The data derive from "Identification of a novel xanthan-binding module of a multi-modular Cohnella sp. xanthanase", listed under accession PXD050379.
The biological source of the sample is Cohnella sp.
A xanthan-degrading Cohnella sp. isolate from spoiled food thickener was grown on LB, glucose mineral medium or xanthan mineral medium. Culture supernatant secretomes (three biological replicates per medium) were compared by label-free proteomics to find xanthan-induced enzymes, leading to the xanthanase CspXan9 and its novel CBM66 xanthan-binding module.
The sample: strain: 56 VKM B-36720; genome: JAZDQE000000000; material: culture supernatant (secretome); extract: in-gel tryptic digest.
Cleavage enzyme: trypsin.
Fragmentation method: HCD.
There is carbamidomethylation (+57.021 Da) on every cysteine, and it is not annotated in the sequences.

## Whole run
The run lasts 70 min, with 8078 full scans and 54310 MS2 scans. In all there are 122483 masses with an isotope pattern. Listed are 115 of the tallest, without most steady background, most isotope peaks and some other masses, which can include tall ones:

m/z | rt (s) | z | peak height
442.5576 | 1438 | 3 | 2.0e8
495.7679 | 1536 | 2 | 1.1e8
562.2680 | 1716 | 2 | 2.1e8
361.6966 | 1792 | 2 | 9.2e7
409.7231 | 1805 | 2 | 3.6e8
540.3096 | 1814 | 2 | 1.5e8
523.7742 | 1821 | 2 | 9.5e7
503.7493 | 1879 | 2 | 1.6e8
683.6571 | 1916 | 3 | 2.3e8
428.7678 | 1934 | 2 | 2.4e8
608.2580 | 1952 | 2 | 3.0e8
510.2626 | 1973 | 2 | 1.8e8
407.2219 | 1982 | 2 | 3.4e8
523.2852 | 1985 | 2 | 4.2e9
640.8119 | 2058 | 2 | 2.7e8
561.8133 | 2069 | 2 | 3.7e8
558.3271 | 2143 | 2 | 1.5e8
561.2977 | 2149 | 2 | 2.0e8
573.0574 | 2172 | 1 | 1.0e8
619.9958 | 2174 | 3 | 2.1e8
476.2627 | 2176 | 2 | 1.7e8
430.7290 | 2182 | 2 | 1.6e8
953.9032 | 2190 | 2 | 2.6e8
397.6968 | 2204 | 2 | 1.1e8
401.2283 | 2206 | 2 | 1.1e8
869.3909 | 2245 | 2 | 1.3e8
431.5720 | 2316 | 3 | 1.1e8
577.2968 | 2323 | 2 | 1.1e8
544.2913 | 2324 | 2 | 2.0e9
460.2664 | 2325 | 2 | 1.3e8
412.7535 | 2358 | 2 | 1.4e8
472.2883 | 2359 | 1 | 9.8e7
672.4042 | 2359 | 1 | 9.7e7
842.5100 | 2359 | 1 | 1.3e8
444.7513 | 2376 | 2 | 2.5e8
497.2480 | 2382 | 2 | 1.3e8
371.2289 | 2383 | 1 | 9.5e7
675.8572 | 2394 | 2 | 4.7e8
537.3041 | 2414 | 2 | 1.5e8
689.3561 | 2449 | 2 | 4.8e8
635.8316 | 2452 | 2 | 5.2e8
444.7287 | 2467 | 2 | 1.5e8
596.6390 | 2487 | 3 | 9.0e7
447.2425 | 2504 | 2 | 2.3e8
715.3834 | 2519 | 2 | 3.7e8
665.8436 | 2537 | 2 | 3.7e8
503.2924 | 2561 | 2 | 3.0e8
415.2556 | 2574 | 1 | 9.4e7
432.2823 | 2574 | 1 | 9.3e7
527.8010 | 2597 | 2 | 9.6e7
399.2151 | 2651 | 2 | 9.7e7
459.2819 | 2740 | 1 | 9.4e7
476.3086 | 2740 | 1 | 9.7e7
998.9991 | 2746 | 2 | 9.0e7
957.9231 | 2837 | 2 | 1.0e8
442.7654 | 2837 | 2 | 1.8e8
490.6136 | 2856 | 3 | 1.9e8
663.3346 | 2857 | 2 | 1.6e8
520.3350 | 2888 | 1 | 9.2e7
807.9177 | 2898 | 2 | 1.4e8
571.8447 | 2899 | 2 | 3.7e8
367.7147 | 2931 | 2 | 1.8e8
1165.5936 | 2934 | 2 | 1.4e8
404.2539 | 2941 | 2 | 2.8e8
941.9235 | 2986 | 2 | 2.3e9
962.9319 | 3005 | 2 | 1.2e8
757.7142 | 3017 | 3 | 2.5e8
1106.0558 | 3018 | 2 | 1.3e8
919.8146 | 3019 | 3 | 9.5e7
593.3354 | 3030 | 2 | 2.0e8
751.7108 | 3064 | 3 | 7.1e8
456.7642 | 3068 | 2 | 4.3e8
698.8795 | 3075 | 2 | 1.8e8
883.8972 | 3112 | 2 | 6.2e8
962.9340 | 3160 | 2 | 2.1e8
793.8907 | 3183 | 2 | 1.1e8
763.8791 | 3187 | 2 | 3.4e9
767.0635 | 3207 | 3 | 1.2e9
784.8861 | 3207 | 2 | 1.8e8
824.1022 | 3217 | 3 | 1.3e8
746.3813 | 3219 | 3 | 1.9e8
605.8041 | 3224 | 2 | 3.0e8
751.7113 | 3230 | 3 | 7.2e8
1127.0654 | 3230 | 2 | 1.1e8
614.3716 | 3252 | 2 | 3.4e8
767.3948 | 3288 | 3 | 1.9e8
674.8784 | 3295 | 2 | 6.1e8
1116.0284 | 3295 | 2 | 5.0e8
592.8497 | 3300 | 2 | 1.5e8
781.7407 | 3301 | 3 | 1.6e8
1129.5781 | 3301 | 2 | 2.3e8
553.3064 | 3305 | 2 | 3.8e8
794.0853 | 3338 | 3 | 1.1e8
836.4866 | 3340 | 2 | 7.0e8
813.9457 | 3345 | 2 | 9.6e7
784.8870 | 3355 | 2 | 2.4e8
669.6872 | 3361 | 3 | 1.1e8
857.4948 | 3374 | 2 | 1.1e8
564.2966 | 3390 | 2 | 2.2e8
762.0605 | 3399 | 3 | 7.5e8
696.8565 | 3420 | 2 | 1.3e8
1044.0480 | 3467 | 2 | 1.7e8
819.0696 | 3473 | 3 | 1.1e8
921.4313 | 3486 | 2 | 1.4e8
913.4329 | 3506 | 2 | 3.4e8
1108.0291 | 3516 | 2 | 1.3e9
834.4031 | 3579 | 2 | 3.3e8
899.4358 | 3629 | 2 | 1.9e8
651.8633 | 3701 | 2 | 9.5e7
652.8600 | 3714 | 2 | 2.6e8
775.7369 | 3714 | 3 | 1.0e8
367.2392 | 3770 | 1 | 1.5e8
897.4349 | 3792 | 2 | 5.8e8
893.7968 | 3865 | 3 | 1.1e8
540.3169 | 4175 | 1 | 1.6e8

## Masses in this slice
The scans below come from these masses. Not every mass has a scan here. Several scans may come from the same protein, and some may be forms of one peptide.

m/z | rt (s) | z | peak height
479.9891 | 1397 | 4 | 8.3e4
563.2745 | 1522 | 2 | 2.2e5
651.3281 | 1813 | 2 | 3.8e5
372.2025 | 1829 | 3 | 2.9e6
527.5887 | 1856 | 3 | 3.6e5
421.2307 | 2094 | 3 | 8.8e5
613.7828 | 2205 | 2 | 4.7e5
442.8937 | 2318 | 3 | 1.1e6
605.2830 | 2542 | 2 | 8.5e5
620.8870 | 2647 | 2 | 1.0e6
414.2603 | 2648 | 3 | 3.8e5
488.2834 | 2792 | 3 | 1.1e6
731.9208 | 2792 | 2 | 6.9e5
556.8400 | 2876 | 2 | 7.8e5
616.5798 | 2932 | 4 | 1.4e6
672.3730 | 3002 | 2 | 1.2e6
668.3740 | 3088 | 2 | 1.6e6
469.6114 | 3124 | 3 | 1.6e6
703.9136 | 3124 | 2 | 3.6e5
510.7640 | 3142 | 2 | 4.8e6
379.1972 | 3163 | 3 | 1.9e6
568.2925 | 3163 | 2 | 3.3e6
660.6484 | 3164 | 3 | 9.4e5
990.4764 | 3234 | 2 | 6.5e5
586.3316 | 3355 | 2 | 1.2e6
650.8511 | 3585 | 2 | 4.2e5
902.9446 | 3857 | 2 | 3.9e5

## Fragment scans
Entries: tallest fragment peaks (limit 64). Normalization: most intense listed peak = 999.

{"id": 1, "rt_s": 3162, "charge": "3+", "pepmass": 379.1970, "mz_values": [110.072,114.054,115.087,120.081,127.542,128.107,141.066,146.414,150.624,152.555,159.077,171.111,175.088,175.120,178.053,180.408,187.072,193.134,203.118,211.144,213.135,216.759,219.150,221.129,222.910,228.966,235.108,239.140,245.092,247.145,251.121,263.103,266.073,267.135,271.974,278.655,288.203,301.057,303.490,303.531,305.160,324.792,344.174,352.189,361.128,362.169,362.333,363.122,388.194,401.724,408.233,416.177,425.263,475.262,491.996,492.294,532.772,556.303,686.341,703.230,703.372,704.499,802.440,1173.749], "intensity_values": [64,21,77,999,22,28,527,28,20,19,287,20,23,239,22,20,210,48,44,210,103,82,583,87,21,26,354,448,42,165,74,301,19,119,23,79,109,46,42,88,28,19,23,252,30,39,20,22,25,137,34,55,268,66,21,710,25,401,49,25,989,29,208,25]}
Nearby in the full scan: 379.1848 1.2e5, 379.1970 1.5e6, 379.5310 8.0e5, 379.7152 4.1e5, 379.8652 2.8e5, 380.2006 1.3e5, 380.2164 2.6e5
Peak identities:
110.072 → imm. H
120.081 → imm. F
159.077 → a2
175.120 → y1
187.072 → b2
213.135 → y3++
219.150 → internal-FV-CO
235.108 → internal-DF-CO
247.145 → internal-FV
263.103 → internal-DF
278.655 → y4++
288.203 → y2
352.189 → y5++
362.169 → internal-DFV
401.724 → y6++
408.233 → y3-NH3
416.177 → internal-FMH
425.263 → y3
475.262 → y7++
532.772 → y8++
556.303 → y4
686.341 → y5-NH3
703.372 → y5
802.440 → y6
Assignment: ADFVFMHLR [99%]

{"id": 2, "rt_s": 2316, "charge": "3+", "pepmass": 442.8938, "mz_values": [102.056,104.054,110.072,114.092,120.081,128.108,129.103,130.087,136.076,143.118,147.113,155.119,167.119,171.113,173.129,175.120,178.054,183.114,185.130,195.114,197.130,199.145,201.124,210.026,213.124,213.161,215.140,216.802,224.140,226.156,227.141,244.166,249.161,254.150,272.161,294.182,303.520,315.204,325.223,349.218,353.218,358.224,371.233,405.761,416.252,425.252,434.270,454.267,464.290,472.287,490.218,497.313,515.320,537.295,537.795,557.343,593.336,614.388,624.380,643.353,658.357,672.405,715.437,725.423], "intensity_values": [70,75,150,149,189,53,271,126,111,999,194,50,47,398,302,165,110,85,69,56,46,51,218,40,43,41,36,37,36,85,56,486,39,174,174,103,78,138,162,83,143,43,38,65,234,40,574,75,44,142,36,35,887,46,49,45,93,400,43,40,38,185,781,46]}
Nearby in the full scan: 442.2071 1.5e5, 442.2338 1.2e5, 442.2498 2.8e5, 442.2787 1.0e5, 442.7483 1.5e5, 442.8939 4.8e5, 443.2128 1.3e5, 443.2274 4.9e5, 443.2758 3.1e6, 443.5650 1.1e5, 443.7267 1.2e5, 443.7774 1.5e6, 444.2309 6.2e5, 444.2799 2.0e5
Peak identities:
102.056 → imm. E
104.054 → imm. M
110.072 → imm. H
120.081 → imm. F
129.103 → y1-H2O
130.087 → y1-NH3
147.113 → y1
197.130 → y3++
294.182 → y2
464.290 → y4
490.218 → b4
593.336 → y5
Assignment: NTHHMIEAVFK [90%]

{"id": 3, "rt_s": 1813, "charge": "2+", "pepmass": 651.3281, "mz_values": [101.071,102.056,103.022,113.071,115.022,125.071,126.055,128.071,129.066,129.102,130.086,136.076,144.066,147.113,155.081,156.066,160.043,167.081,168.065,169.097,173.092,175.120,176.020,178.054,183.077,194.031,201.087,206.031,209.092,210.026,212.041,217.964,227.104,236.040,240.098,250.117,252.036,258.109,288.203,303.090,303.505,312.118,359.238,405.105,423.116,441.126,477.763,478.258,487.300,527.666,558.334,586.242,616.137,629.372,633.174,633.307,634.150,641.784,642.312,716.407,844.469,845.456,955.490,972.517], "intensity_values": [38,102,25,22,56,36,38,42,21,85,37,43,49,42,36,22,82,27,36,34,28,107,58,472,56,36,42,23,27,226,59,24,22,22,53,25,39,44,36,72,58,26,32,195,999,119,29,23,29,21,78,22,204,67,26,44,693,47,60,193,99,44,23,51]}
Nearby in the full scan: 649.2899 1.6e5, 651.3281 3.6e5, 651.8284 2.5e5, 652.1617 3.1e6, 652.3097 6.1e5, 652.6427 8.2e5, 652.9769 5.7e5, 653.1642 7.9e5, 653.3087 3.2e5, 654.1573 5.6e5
Peak identities:
101.071 → imm. Q
102.056 → a1
173.092 → a2
175.120 → y1
183.077 → b2-H2O
201.087 → b2
288.203 → y2
312.118 → b3-H2O
359.238 → y3
477.763 → y9-H2O++
478.258 → y9-NH3++
487.300 → y4
558.334 → y5
586.242 → b5
629.372 → y6
642.312 → prec-H2O++
716.407 → y7
844.469 → y8
955.490 → y9-NH3
972.517 → y9
Assignment: EAEQQSAAQALR [99%]

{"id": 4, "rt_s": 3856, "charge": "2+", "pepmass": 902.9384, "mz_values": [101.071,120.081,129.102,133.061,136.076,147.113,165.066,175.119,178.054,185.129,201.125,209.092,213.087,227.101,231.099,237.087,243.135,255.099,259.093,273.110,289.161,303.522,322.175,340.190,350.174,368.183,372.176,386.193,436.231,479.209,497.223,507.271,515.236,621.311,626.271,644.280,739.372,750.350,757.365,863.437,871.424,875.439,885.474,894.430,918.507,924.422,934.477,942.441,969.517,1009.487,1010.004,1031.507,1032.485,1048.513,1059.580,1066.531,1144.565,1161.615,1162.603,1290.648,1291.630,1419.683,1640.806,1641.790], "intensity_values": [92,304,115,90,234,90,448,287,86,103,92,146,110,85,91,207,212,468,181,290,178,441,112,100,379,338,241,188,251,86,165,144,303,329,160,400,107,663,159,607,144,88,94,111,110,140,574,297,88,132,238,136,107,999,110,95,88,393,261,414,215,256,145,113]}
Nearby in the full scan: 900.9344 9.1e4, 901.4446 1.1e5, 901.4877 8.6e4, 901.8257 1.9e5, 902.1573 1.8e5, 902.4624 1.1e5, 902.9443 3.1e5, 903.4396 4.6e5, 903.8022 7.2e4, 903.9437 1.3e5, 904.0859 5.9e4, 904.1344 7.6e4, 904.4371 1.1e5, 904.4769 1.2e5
Peak identities:
120.081 → imm. F
175.119 → y1
185.129 → internal-AI
231.099 → internal-EE-CO
243.135 → internal-LE
255.099 → b2-H2O
259.093 → internal-EE
273.110 → b2
289.161 → y2
368.183 → b3-H2O
372.176 → internal-LEE
386.193 → b3
436.231 → y3
497.223 → b4-H2O
507.271 → y4
515.236 → b4
621.311 → y5
626.271 → b5-H2O
644.280 → b5
750.350 → y6
757.365 → b6
863.437 → y7
894.430 → prec-NH3++
924.422 → b8-H2O
934.477 → y8
942.441 → b8
1031.507 → y9-NH3
1048.513 → y9
1144.565 → y10-NH3
1161.615 → y10
1290.648 → y11
1419.683 → y12
Assignment: [Acetyl]-ETLEELNAIENAFNR [85%]; another sequence or form [15%]

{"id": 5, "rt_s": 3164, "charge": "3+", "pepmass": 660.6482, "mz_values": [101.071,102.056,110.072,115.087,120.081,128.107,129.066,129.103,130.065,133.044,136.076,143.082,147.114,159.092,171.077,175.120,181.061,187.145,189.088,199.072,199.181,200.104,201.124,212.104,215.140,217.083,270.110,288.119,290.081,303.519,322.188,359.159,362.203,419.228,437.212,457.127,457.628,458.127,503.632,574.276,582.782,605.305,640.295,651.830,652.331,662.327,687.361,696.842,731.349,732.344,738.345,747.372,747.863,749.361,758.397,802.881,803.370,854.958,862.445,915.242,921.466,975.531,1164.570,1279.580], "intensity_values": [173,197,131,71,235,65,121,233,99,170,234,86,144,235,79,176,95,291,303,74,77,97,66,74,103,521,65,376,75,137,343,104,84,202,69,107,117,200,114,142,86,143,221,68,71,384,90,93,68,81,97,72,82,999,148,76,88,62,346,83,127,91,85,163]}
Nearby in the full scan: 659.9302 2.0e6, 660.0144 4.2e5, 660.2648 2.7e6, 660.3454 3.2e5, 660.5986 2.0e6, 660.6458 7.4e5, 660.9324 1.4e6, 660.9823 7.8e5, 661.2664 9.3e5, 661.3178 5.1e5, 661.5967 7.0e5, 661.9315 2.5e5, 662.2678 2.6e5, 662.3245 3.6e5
Peak identities:
101.071 → imm. Q
102.056 → imm. E
110.072 → imm. H
115.087 → internal-AA-CO
120.081 → imm. F
136.076 → imm. Y
143.082 → internal-AA
159.092 → imm. W
175.120 → y1
187.145 → internal-TL-CO
189.088 → a2
199.072 → b2-H2O
200.104 → internal-AQ
215.140 → internal-TL
217.083 → b2
270.110 → b3-H2O
288.119 → b3
322.188 → y2
359.159 → b4
437.212 → y3
574.276 → y4
582.782 → y9++
640.295 → y10++
687.361 → y5
696.842 → y11++
747.372 → y12++
758.397 → y6
802.881 → y13-NH3++
921.466 → y7
1164.570 → y9
1279.580 → y10
Assignment: SEAAQTLDGWYALHDFR [99%]

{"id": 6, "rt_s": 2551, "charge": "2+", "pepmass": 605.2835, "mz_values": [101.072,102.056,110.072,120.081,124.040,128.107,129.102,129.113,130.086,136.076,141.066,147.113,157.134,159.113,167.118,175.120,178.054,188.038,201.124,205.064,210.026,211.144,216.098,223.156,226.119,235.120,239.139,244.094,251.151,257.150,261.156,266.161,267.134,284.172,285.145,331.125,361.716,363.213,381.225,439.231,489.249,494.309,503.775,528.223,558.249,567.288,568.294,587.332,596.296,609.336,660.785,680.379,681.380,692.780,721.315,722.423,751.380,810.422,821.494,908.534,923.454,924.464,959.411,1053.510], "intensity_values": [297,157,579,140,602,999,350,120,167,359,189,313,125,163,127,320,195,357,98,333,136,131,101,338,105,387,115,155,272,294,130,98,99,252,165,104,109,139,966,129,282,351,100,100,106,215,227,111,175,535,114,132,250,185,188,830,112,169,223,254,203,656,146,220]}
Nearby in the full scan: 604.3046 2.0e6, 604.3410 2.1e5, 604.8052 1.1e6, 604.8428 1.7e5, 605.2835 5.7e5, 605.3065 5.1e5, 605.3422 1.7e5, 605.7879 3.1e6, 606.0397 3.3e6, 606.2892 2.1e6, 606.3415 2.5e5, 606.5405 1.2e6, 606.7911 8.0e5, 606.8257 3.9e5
Peak identities:
110.072 → imm. H
120.081 → imm. F
129.102 → y1-H2O
130.086 → y1-NH3
136.076 → imm. Y
147.113 → y1
223.156 → a2
251.151 → b2
261.156 → y2
489.249 → y4
558.249 → b4
721.315 → b5
959.411 → y7
Assignment: HICFYPMNK [98%]
Another precursor seems to contribute: GM[Oxidation]M[Oxidation]TTIHSYTNDQSVLDLPHK, charge 4, m/z 605.79; its peaks: b2 205.064, y2 284.172, y3 381.225, y4 494.309, y5 609.336, y6 722.423, y7 821.494

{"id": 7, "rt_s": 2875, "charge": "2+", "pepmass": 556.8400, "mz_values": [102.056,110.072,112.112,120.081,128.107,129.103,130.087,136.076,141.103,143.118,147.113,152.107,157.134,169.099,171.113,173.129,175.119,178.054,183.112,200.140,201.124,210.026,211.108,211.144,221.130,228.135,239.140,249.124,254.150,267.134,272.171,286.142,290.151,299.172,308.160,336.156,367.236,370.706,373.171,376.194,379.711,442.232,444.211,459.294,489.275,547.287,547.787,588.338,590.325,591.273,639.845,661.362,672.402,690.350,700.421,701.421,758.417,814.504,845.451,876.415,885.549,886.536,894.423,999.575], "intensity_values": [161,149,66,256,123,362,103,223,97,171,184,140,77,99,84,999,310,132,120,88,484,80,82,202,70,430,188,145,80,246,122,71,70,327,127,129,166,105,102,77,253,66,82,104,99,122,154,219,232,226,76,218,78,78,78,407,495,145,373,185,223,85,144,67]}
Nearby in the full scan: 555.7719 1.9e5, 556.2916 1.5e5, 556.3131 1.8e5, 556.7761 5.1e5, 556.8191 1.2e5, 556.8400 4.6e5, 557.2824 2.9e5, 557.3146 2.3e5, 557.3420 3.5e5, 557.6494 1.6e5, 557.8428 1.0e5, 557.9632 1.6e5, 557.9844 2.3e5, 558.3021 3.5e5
Peak identities:
102.056 → imm. E
129.103 → y1-H2O
130.087 → y1-NH3
147.113 → y1
200.140 → a2
211.108 → b2-NH3
228.135 → b2
299.172 → b3
442.232 → internal-IEAQ
459.294 → y4
588.338 → y5
701.421 → y6
814.504 → y7
885.549 → y8
Assignment: LNALIEAQIK [99%]

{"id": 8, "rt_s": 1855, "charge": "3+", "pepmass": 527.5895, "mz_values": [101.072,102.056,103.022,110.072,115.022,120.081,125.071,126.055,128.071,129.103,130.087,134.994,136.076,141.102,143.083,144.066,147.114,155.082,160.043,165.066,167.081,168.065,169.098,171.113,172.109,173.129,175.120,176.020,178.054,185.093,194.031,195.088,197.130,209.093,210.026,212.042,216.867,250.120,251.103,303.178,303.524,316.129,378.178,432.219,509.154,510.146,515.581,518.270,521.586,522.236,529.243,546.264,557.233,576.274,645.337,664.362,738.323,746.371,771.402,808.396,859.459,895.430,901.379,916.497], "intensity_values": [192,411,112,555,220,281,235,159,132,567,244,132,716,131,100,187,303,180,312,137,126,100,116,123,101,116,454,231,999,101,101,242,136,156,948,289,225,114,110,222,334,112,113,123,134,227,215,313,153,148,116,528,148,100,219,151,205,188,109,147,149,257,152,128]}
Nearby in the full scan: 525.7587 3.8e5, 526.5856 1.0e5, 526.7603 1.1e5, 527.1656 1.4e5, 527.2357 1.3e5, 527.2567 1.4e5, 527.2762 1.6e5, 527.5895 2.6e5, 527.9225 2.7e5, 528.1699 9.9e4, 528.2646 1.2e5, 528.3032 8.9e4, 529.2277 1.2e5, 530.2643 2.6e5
Peak identities:
101.072 → a1
102.056 → imm. E
110.072 → imm. H
120.081 → imm. F
136.076 → imm. Y
172.109 → a2
175.120 → y1
303.178 → y2
378.178 → b7-H2O++
432.219 → y3
521.586 → prec-H2O+++
529.243 → y4-NH3
546.264 → y4
645.337 → y5
808.396 → y6
895.430 → y7
Assignment: QAFTHTSYVNEQR [98%]

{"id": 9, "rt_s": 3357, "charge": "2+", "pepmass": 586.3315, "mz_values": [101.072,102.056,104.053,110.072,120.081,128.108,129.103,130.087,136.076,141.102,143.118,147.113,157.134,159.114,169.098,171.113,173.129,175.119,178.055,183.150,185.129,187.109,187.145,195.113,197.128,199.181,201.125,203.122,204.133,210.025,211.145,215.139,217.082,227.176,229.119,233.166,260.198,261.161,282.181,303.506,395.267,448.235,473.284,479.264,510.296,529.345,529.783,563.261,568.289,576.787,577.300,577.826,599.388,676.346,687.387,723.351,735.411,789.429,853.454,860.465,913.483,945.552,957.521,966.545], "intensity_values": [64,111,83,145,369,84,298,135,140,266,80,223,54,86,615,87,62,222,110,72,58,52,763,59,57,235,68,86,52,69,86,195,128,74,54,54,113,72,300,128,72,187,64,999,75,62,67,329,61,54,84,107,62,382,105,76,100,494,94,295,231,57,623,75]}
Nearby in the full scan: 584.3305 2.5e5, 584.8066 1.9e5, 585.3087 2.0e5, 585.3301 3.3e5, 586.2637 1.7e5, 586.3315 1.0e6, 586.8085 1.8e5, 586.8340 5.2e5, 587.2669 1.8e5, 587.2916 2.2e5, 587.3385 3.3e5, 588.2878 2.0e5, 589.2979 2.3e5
Peak identities:
141.102 → internal-PA-CO
157.134 → internal-AL-CO
169.098 → internal-PA
175.119 → y1
183.150 → internal-IP-CO
185.129 → internal-AL
187.145 → a2
197.128 → b2-H2O
199.181 → internal-LL-CO
201.125 → internal-LD-CO
211.145 → internal-IP
215.139 → b2
227.176 → internal-LL
229.119 → internal-LD
282.181 → internal-IPA
395.267 → internal-IPAL
448.235 → y3
479.264 → y8++
510.296 → internal-PALLD
563.261 → y4
676.346 → y5
789.429 → y6
860.465 → y7
957.521 → y8
Assignment: TIPALLDICR [99%]

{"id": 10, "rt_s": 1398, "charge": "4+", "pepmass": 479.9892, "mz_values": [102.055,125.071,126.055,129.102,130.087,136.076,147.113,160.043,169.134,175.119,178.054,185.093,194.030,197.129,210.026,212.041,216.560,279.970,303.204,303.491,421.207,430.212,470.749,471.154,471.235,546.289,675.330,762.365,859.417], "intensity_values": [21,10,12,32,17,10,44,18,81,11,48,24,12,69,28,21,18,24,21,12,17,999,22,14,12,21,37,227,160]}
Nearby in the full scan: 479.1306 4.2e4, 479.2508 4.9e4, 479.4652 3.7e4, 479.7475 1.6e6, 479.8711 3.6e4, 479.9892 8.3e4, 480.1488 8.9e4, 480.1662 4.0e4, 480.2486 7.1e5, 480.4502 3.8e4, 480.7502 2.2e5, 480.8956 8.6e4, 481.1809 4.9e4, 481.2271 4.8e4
Peak identities: none
Assignment: no reliable match

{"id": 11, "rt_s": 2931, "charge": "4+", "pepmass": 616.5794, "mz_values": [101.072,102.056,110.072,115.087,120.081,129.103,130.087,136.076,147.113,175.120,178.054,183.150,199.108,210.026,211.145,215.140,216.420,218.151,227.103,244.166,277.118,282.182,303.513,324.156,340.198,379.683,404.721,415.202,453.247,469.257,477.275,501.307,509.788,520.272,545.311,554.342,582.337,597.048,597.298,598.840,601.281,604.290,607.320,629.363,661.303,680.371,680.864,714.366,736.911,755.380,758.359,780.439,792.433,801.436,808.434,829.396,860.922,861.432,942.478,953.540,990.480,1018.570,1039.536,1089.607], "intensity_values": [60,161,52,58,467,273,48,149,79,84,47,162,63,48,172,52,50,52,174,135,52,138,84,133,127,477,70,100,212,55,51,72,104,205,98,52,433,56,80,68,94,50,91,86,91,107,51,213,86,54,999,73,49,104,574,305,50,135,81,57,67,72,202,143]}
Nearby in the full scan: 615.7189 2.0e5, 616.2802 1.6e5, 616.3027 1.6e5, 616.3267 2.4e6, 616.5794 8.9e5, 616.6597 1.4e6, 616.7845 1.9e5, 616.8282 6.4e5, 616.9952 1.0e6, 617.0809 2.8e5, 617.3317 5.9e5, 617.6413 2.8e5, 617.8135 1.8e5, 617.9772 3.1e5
Peak identities:
101.072 → imm. Q
102.056 → imm. E
120.081 → imm. F
129.103 → y1-H2O
130.087 → y1-NH3
136.076 → imm. Y
147.113 → y1
211.145 → b2-NH3
244.166 → y2
453.247 → internal-PNLQ
477.275 → y8++
501.307 → y4
598.840 → y10++
601.281 → b5
629.363 → y5
680.371 → y11++
714.366 → b6
736.911 → y12++
755.380 → b12++
792.433 → y13-H2O++
801.436 → y13++
860.922 → b14++
861.432 → b7
953.540 → y8
990.480 → b8
Assignment: KVEDELFELYKDPNLQEKPK isolated at M+1 [99%]

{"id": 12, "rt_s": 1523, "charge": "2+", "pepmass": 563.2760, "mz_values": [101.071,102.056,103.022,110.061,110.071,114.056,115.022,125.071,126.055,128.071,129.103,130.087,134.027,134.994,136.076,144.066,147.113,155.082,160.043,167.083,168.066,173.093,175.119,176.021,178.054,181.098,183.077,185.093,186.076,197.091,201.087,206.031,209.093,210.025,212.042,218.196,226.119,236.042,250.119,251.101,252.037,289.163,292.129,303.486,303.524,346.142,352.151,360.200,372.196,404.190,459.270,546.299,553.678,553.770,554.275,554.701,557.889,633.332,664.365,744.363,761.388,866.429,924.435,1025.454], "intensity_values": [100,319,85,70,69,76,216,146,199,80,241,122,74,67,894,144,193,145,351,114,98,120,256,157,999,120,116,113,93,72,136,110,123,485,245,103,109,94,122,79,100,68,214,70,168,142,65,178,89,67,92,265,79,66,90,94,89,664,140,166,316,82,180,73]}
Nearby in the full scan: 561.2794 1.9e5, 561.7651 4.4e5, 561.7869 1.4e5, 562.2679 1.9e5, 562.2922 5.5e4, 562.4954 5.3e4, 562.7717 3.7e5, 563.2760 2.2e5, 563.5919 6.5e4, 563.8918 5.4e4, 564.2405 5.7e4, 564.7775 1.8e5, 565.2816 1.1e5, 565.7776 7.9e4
Peak identities:
101.071 → imm. Q
102.056 → a1
136.076 → imm. Y
173.093 → a2
175.119 → y1
183.077 → b2-H2O
201.087 → b2
289.163 → y2
346.142 → b3-H2O
360.200 → y3
372.196 → y7-H2O++
459.270 → y4
546.299 → y5
553.770 → prec-H2O++
554.275 → prec-H2O++ isotope
633.332 → y6
744.363 → y7-NH3
761.388 → y7
Assignment: EAYQSSVANR isolated at M+1 [99%]

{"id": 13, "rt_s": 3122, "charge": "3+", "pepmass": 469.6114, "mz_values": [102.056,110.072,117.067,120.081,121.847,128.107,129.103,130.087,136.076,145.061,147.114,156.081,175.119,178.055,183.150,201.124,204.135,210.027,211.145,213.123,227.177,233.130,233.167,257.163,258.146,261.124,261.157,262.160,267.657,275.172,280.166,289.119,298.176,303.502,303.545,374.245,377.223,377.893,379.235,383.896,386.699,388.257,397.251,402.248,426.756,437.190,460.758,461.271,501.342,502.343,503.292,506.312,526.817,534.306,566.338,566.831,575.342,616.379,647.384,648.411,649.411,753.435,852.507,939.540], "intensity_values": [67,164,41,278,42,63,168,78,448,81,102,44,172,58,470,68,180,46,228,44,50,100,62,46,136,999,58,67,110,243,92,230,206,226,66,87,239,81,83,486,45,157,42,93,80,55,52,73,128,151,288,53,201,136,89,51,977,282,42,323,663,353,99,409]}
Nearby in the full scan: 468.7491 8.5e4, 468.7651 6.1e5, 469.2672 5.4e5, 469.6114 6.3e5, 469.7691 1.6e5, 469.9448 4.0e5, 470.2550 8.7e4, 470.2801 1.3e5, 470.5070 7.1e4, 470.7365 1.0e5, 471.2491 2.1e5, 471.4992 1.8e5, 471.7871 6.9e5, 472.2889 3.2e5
Peak identities:
110.072 → imm. H
117.067 → a2
145.061 → b2
175.119 → y1
258.146 → b3
280.166 → internal-PIS-H2O
298.176 → internal-PIS
377.223 → y6++
383.896 → y10+++
402.248 → y3
426.756 → y7++
461.271 → y8-H2O++
503.292 → y4
526.817 → y9++
534.306 → internal-PISVH
566.338 → y10-H2O++
566.831 → y10-NH3++
575.342 → y10++
616.379 → y5
647.384 → internal-PISVHL
753.435 → y6
852.507 → y7
939.540 → y8
Assignment: SGLPISVHLTLNR [99%]

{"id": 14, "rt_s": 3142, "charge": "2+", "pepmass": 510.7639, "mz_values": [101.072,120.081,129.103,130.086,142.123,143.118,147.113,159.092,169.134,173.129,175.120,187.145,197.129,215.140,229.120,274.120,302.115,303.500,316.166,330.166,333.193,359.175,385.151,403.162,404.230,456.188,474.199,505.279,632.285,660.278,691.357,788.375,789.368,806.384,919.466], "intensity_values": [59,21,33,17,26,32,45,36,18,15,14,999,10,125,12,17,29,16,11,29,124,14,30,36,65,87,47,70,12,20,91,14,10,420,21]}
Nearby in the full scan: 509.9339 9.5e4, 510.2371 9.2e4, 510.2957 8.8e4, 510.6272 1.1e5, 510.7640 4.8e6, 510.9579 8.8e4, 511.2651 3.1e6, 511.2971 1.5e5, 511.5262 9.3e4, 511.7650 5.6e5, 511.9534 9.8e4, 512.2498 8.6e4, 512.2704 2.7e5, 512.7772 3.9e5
Peak identities:
129.103 → y1-H2O
130.086 → y1-NH3
147.113 → y1
159.092 → imm. W
187.145 → a2
197.129 → b2-H2O
215.140 → b2
229.120 → internal-ID
274.120 → internal-DW-CO
302.115 → internal-DW
316.166 → y2-NH3
330.166 → b3
333.193 → y2
385.151 → internal-DWT-H2O
403.162 → internal-DWT
404.230 → y3
474.199 → internal-DWTA
505.279 → y4
691.357 → y5
788.375 → y6-H2O
806.384 → y6
919.466 → y7
Assignment: TIDWTAWK [99%]

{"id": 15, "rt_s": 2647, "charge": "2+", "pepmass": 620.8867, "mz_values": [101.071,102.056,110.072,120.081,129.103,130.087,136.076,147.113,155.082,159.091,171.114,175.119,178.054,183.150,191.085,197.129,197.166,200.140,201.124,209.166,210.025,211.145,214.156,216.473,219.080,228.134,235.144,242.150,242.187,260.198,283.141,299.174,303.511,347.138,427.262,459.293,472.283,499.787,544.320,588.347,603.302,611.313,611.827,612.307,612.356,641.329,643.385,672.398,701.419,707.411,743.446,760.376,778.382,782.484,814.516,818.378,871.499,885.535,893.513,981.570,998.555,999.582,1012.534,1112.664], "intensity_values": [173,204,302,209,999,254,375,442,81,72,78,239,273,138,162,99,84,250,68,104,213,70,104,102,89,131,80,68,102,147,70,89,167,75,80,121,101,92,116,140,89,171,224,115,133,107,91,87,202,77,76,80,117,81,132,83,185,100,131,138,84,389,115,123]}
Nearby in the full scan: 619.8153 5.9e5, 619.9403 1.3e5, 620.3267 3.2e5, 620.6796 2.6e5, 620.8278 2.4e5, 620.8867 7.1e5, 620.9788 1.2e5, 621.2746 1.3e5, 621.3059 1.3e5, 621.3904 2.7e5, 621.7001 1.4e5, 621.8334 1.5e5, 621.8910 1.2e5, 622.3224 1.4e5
Relative to scan 7, the neutral mass is about 128.09 Da heavier. Shared peaks include that scan's y1, y4, y6, y7 and y8. Moved by the same mass: that scan's b3 to 427.262 (b4 here).
Peak identities:
101.071 → imm. Q
102.056 → imm. E
129.103 → y1-H2O
130.087 → y1-NH3
147.113 → y1
242.187 → b2
260.198 → y2
299.174 → internal-LNA
427.262 → b4
459.293 → y4
701.419 → y6
782.484 → b7
814.516 → y7
885.535 → y8
981.570 → b9
999.582 → y9
1112.664 → y10
Assignment: KLNALIEAQIK [99%]

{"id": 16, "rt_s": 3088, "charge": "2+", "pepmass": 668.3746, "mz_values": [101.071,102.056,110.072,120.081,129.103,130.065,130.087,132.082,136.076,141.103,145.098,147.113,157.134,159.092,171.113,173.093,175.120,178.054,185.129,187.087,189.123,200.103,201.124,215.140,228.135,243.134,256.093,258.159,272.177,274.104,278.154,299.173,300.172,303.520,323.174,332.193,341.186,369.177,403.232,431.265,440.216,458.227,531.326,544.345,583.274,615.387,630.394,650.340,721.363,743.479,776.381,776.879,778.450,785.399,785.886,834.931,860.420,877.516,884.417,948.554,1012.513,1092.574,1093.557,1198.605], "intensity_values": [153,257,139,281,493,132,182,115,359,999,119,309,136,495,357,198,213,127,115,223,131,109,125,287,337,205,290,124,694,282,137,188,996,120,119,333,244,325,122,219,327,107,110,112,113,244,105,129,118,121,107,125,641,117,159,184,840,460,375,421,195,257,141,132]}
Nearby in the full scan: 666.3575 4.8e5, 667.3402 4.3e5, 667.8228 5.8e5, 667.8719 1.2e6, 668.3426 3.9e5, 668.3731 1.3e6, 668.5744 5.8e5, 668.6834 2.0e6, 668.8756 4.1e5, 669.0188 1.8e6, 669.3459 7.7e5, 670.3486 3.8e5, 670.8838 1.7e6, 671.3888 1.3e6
Peak identities:
101.071 → imm. Q
102.056 → a1
129.103 → y1-H2O
130.087 → y1-NH3
136.076 → imm. Y
147.113 → y1
256.093 → b3-H2O
274.104 → b3
332.193 → y3
369.177 → b4-H2O
431.265 → y4
440.216 → b5-H2O
458.227 → b5
531.326 → y10++
544.345 → y5
615.387 → y6
778.450 → y7
877.516 → y8
948.554 → y9
Assignment: EGSLAVYAIVGQK isolated at M+1 [99%]

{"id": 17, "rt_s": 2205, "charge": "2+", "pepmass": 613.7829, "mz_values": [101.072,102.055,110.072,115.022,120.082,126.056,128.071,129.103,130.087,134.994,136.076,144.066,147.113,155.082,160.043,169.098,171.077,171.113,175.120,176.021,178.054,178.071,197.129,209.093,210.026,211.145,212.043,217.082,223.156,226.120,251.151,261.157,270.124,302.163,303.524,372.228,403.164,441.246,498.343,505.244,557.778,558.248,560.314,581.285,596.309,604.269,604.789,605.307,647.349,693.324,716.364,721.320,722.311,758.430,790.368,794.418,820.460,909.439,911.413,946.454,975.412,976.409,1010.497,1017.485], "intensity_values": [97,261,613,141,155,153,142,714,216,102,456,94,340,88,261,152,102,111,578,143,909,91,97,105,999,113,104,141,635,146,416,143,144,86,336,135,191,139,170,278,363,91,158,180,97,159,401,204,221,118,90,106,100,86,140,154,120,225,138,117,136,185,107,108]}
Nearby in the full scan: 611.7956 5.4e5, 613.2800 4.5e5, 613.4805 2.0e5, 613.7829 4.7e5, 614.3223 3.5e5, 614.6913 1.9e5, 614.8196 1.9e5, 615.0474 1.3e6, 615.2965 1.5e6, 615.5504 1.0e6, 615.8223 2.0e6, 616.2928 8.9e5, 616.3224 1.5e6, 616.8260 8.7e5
Peak identities:
110.072 → imm. H
120.082 → imm. F
129.103 → y1-H2O
130.087 → y1-NH3
136.076 → imm. Y
147.113 → y1
223.156 → a2
251.151 → b2
261.157 → y2
441.246 → y4-CH4SO
505.244 → y4
558.248 → b4
581.285 → prec-CH4SO++
604.269 → prec-H2O++
693.324 → a5
721.320 → b5
911.413 → y7-CH4SO
975.412 → y7
976.409 → y7 isotope
Assignment: HICFYPM[Oxidation]NK isolated at M+1 [95%]

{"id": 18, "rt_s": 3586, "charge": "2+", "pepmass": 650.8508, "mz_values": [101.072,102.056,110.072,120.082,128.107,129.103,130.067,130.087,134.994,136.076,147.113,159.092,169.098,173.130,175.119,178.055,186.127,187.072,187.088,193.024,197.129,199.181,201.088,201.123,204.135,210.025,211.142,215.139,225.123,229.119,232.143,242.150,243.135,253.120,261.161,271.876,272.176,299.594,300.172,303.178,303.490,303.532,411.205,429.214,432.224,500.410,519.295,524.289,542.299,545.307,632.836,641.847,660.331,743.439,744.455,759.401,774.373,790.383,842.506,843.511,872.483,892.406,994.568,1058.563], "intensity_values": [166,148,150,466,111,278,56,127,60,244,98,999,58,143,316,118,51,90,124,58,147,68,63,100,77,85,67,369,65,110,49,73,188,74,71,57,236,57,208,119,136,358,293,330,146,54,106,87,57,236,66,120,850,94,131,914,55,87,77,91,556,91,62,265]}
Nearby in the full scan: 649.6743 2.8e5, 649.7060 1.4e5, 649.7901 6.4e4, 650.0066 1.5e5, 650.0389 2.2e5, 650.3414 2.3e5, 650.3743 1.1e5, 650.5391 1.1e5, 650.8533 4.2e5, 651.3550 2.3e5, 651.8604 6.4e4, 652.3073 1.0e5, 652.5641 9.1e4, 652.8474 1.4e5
Peak identities:
102.056 → a1
159.092 → imm. W
175.119 → y1
201.088 → internal-EA
201.123 → internal-DI-CO
215.139 → a2
225.123 → b2-H2O
229.119 → internal-DI
232.143 → y2
243.135 → b2
272.176 → internal-LW-CO
300.172 → internal-LW
303.178 → y3
411.205 → b3-H2O
429.214 → b3
432.224 → y4
524.289 → b4-H2O
542.299 → b4
545.307 → y5
641.847 → prec-H2O++
660.331 → y6
759.401 → y7
872.483 → y8
1058.563 → y9
Assignment: ELWLVDIEAGR [99%]

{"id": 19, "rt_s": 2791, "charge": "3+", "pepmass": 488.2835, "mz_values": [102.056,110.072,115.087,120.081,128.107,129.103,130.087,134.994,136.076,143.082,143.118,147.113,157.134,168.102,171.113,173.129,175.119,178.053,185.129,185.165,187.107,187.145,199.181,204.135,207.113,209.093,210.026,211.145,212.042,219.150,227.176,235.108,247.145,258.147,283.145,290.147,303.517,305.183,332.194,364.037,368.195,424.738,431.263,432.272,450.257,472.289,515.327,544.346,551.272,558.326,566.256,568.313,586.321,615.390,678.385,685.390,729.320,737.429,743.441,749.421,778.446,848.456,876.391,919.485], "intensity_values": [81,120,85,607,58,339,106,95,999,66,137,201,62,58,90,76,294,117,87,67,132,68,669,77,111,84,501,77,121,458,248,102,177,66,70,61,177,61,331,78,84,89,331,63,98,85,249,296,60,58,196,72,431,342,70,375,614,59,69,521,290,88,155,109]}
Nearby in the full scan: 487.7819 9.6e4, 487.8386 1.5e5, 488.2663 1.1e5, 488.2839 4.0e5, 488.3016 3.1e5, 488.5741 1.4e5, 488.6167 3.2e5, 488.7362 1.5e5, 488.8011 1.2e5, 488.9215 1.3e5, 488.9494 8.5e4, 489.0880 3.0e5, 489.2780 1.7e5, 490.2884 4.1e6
Peak identities:
102.056 → imm. E
129.103 → y1-H2O
130.087 → y1-NH3
136.076 → imm. Y
147.113 → y1
258.147 → b2
332.194 → y3
431.263 → y4
544.346 → y5
558.326 → a6
568.313 → b6-H2O
586.321 → b6
615.390 → y6
685.390 → b7
778.446 → y7
848.456 → b8
919.485 → b9
Assignment: KEGSLAVYAIVGQK [99%]

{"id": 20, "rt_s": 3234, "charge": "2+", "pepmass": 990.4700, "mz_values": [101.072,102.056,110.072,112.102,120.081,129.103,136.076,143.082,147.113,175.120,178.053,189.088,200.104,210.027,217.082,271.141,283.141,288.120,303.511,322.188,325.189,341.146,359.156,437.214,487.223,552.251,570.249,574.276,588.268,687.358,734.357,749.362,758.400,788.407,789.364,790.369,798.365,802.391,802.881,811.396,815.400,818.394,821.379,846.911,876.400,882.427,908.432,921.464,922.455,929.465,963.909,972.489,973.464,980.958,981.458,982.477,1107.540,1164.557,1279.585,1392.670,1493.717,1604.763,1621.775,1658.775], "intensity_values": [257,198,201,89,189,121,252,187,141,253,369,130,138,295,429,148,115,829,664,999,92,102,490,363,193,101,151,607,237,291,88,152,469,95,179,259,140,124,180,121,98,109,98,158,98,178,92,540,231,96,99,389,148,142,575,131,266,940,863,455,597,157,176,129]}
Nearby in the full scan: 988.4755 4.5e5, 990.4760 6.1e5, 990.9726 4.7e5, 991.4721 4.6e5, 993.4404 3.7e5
The same neutral mass as scan 5, in a different charge state. Recurring here: scan 5's y2, y3, y4, y5, y6, y7, y9 and y10.
Peak identities:
101.072 → imm. Q
102.056 → imm. E
110.072 → imm. H
120.081 → imm. F
136.076 → imm. Y
143.082 → internal-AA
175.120 → y1
189.088 → a2
200.104 → internal-AQ
217.082 → b2
271.141 → internal-AAQ
288.120 → b3
322.188 → y2
341.146 → b4-H2O
359.156 → b4
437.214 → y3
487.223 → b5
570.249 → b6-H2O
574.276 → y4
588.268 → b6
687.358 → y5
758.400 → y6
798.365 → b8-H2O
802.391 → y13-H2O++
802.881 → y13-NH3++
811.396 → y13++
846.911 → y14++
882.427 → y15++
921.464 → y7
981.458 → prec-H2O++
1107.540 → y8
1164.557 → y9
1279.585 → y10
1392.670 → y11
1493.717 → y12
1604.763 → y13-NH3
1621.775 → y13
Assignment: SEAAQTLDGWYALHDFR [99%]

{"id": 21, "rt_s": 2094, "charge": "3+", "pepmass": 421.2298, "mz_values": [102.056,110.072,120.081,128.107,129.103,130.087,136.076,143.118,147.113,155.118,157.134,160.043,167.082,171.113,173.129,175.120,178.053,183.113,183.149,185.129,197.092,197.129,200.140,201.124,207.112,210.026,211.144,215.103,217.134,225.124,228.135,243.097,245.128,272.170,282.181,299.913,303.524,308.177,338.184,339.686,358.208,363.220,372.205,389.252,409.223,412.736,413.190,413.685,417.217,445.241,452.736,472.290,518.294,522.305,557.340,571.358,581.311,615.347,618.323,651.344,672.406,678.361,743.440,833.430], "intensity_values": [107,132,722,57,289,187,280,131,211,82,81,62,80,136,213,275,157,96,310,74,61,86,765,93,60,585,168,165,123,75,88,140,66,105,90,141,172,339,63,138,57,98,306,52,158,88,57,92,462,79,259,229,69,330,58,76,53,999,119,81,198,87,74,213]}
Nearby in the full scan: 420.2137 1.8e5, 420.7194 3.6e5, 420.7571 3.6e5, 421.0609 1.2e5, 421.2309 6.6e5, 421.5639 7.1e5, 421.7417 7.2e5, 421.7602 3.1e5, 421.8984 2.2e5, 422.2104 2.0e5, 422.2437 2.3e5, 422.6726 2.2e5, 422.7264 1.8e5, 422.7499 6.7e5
Peak identities:
110.072 → imm. H
120.081 → imm. F
129.103 → y1-H2O
130.087 → y1-NH3
147.113 → y1
217.134 → a2
245.128 → b2
282.181 → internal-PIA
358.208 → b3
372.205 → y11+++
409.223 → b8++
417.217 → y8++
445.241 → y4
452.736 → b9++
833.430 → y8
Assignment: FPIAPGPHSPNK [99%]

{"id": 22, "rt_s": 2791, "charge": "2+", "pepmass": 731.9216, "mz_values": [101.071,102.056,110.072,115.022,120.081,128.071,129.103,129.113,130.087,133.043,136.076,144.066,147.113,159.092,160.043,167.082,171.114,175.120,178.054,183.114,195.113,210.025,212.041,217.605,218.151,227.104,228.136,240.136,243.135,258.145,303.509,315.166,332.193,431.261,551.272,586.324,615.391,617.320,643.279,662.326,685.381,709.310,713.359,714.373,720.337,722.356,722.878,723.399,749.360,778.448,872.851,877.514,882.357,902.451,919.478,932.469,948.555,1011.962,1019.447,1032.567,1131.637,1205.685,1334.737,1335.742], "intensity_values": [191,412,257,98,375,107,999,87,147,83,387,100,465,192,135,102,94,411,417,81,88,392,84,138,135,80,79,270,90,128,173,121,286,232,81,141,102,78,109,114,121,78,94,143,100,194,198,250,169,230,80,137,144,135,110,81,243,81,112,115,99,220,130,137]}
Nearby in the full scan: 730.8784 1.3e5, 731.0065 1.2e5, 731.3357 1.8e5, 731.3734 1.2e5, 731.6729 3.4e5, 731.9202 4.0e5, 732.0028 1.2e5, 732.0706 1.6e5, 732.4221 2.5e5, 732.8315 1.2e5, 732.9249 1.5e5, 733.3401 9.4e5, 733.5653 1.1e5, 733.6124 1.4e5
The same neutral mass as scan 19, in a different charge state and at about the same time. Shared peaks include scan 19's b6, b7, b9, y1, y3, y4, y6 and y7.
Peak identities:
101.071 → imm. Q
102.056 → imm. E
129.103 → y1-H2O
130.087 → y1-NH3
136.076 → imm. Y
147.113 → y1
240.136 → b2-H2O
258.145 → b2
315.166 → b3
332.193 → y3
431.261 → y4
586.324 → b6
615.391 → y6
685.381 → b7
723.399 → prec-NH3++
778.448 → y7
877.514 → y8
902.451 → b9-NH3
919.478 → b9
948.555 → y9
1032.567 → b10
1131.637 → b11
1205.685 → y12
1334.737 → y13
1335.742 → y13 isotope
Assignment: KEGSLAVYAIVGQK [99%]

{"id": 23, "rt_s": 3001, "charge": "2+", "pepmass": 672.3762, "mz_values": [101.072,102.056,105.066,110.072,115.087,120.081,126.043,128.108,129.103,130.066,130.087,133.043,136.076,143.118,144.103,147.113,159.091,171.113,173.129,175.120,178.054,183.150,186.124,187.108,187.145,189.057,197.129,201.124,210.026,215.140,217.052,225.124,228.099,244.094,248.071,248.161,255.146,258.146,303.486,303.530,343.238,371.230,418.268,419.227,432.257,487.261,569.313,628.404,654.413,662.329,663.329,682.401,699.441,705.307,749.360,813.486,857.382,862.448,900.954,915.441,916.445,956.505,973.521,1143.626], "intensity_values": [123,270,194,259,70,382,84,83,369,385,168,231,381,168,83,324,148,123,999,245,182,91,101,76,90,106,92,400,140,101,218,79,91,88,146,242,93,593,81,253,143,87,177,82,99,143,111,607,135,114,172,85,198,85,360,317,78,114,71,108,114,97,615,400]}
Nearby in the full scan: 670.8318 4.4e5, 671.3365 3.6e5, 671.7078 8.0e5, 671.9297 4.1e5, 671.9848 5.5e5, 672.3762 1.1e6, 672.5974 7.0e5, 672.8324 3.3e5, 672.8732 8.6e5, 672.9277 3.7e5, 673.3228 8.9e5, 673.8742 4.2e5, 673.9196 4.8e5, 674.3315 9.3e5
Peak identities:
129.103 → y1-H2O
130.087 → y1-NH3
133.043 → imm. C(cam)
143.118 → internal-IG-CO
147.113 → y1
171.113 → internal-IG
173.129 → a2
187.145 → internal-LT-CO
197.129 → internal-LT-H2O
201.124 → b2
215.140 → internal-LT
248.161 → y2
258.146 → b3
343.238 → y3-H2O
371.230 → b4
418.268 → y4
487.261 → y9++
628.404 → y6
699.441 → y7
813.486 → y8
973.521 → y9
1143.626 → y11
Assignment: SIGLCNAPIGLTK [99%]

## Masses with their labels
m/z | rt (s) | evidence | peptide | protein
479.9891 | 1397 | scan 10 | unknown | -
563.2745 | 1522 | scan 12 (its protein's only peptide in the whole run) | EAYQSSVANR isolated at M+1 | corA (rests on one peptide)
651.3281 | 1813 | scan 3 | EAEQQSAAQALR | rnc
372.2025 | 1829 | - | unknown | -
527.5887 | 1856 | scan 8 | QAFTHTSYVNEQR | rnc
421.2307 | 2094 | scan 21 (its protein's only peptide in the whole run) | FPIAPGPHSPNK | ThuA domain-containing protein (A0ABT6TKC2) (rests on one peptide)
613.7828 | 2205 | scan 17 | HICFYPM[Oxidation]NK isolated at M+1 | chdC
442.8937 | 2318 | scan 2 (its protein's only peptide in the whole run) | NTHHMIEAVFK | hisB (rests on one peptide)
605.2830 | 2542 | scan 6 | HICFYPMNK | chdC
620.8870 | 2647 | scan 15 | KLNALIEAQIK | DUF3298 and DUF4163 domain-containing protein (A0ABT6TNY1)
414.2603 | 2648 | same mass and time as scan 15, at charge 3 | KLNALIEAQIK | DUF3298 and DUF4163 domain-containing protein (A0ABT6TNY1)
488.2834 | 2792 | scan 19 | KEGSLAVYAIVGQK | chdC
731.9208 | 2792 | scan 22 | KEGSLAVYAIVGQK | chdC
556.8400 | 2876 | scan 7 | LNALIEAQIK | DUF3298 and DUF4163 domain-containing protein (A0ABT6TNY1)
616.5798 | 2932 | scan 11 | KVEDELFELYKDPNLQEKPK isolated at M+1 | 6-phospho-beta-glucosidase (A0ABT6TTD1)
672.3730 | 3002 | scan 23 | SIGLCNAPIGLTK | 6-phospho-beta-glucosidase (A0ABT6TTD1)
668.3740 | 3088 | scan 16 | EGSLAVYAIVGQK isolated at M+1 | chdC
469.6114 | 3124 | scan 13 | SGLPISVHLTLNR | 6-phospho-beta-glucosidase (A0ABT6TTD1)
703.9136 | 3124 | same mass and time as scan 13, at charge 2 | SGLPISVHLTLNR | 6-phospho-beta-glucosidase (A0ABT6TTD1)
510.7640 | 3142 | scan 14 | TIDWTAWK | chdC
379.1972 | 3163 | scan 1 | ADFVFMHLR | chdC
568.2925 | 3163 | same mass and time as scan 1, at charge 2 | ADFVFMHLR | chdC
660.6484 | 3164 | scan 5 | SEAAQTLDGWYALHDFR | chdC
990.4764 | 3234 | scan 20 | SEAAQTLDGWYALHDFR | chdC
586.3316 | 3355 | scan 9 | TIPALLDICR | 6-phospho-beta-glucosidase (A0ABT6TTD1)
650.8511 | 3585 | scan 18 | ELWLVDIEAGR | 6-phospho-beta-glucosidase (A0ABT6TTD1)
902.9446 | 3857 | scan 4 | [Acetyl]-ETLEELNAIENAFNR | chdC

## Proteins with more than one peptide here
- Scans 1, 4, 5, 6, 14, 16, 17, 19, 20 and 22: 7 peptides of Coproheme decarboxylase (chdC, A0ABT6TBU5, Cohnella hashimotonis). These scans cover residues 2-26, 54-91 and 140-148 of its 248 residues.
- Scans 3 and 8: 2 peptides of Ribonuclease 3 (rnc, A0ABT6TIZ4, Cohnella hashimotonis). These scans cover residues 24-36 and 214-225 of its 255 residues.
- Scans 7 and 15: 2 peptides of DUF3298 and DUF4163 domain-containing protein (KB449_26520, A0ABT6TNY1, Cohnella hashimotonis). These scans cover residues 125-135 of its 202 residues.
- Scans 9, 11, 13, 18 and 23: 5 peptides of 6-phospho-beta-glucosidase (KB449_34555, A0ABT6TTD1, Cohnella hashimotonis). These scans cover residues 35-45, 62-74, 125-134, 167-179 and 281-300 of its 432 residues.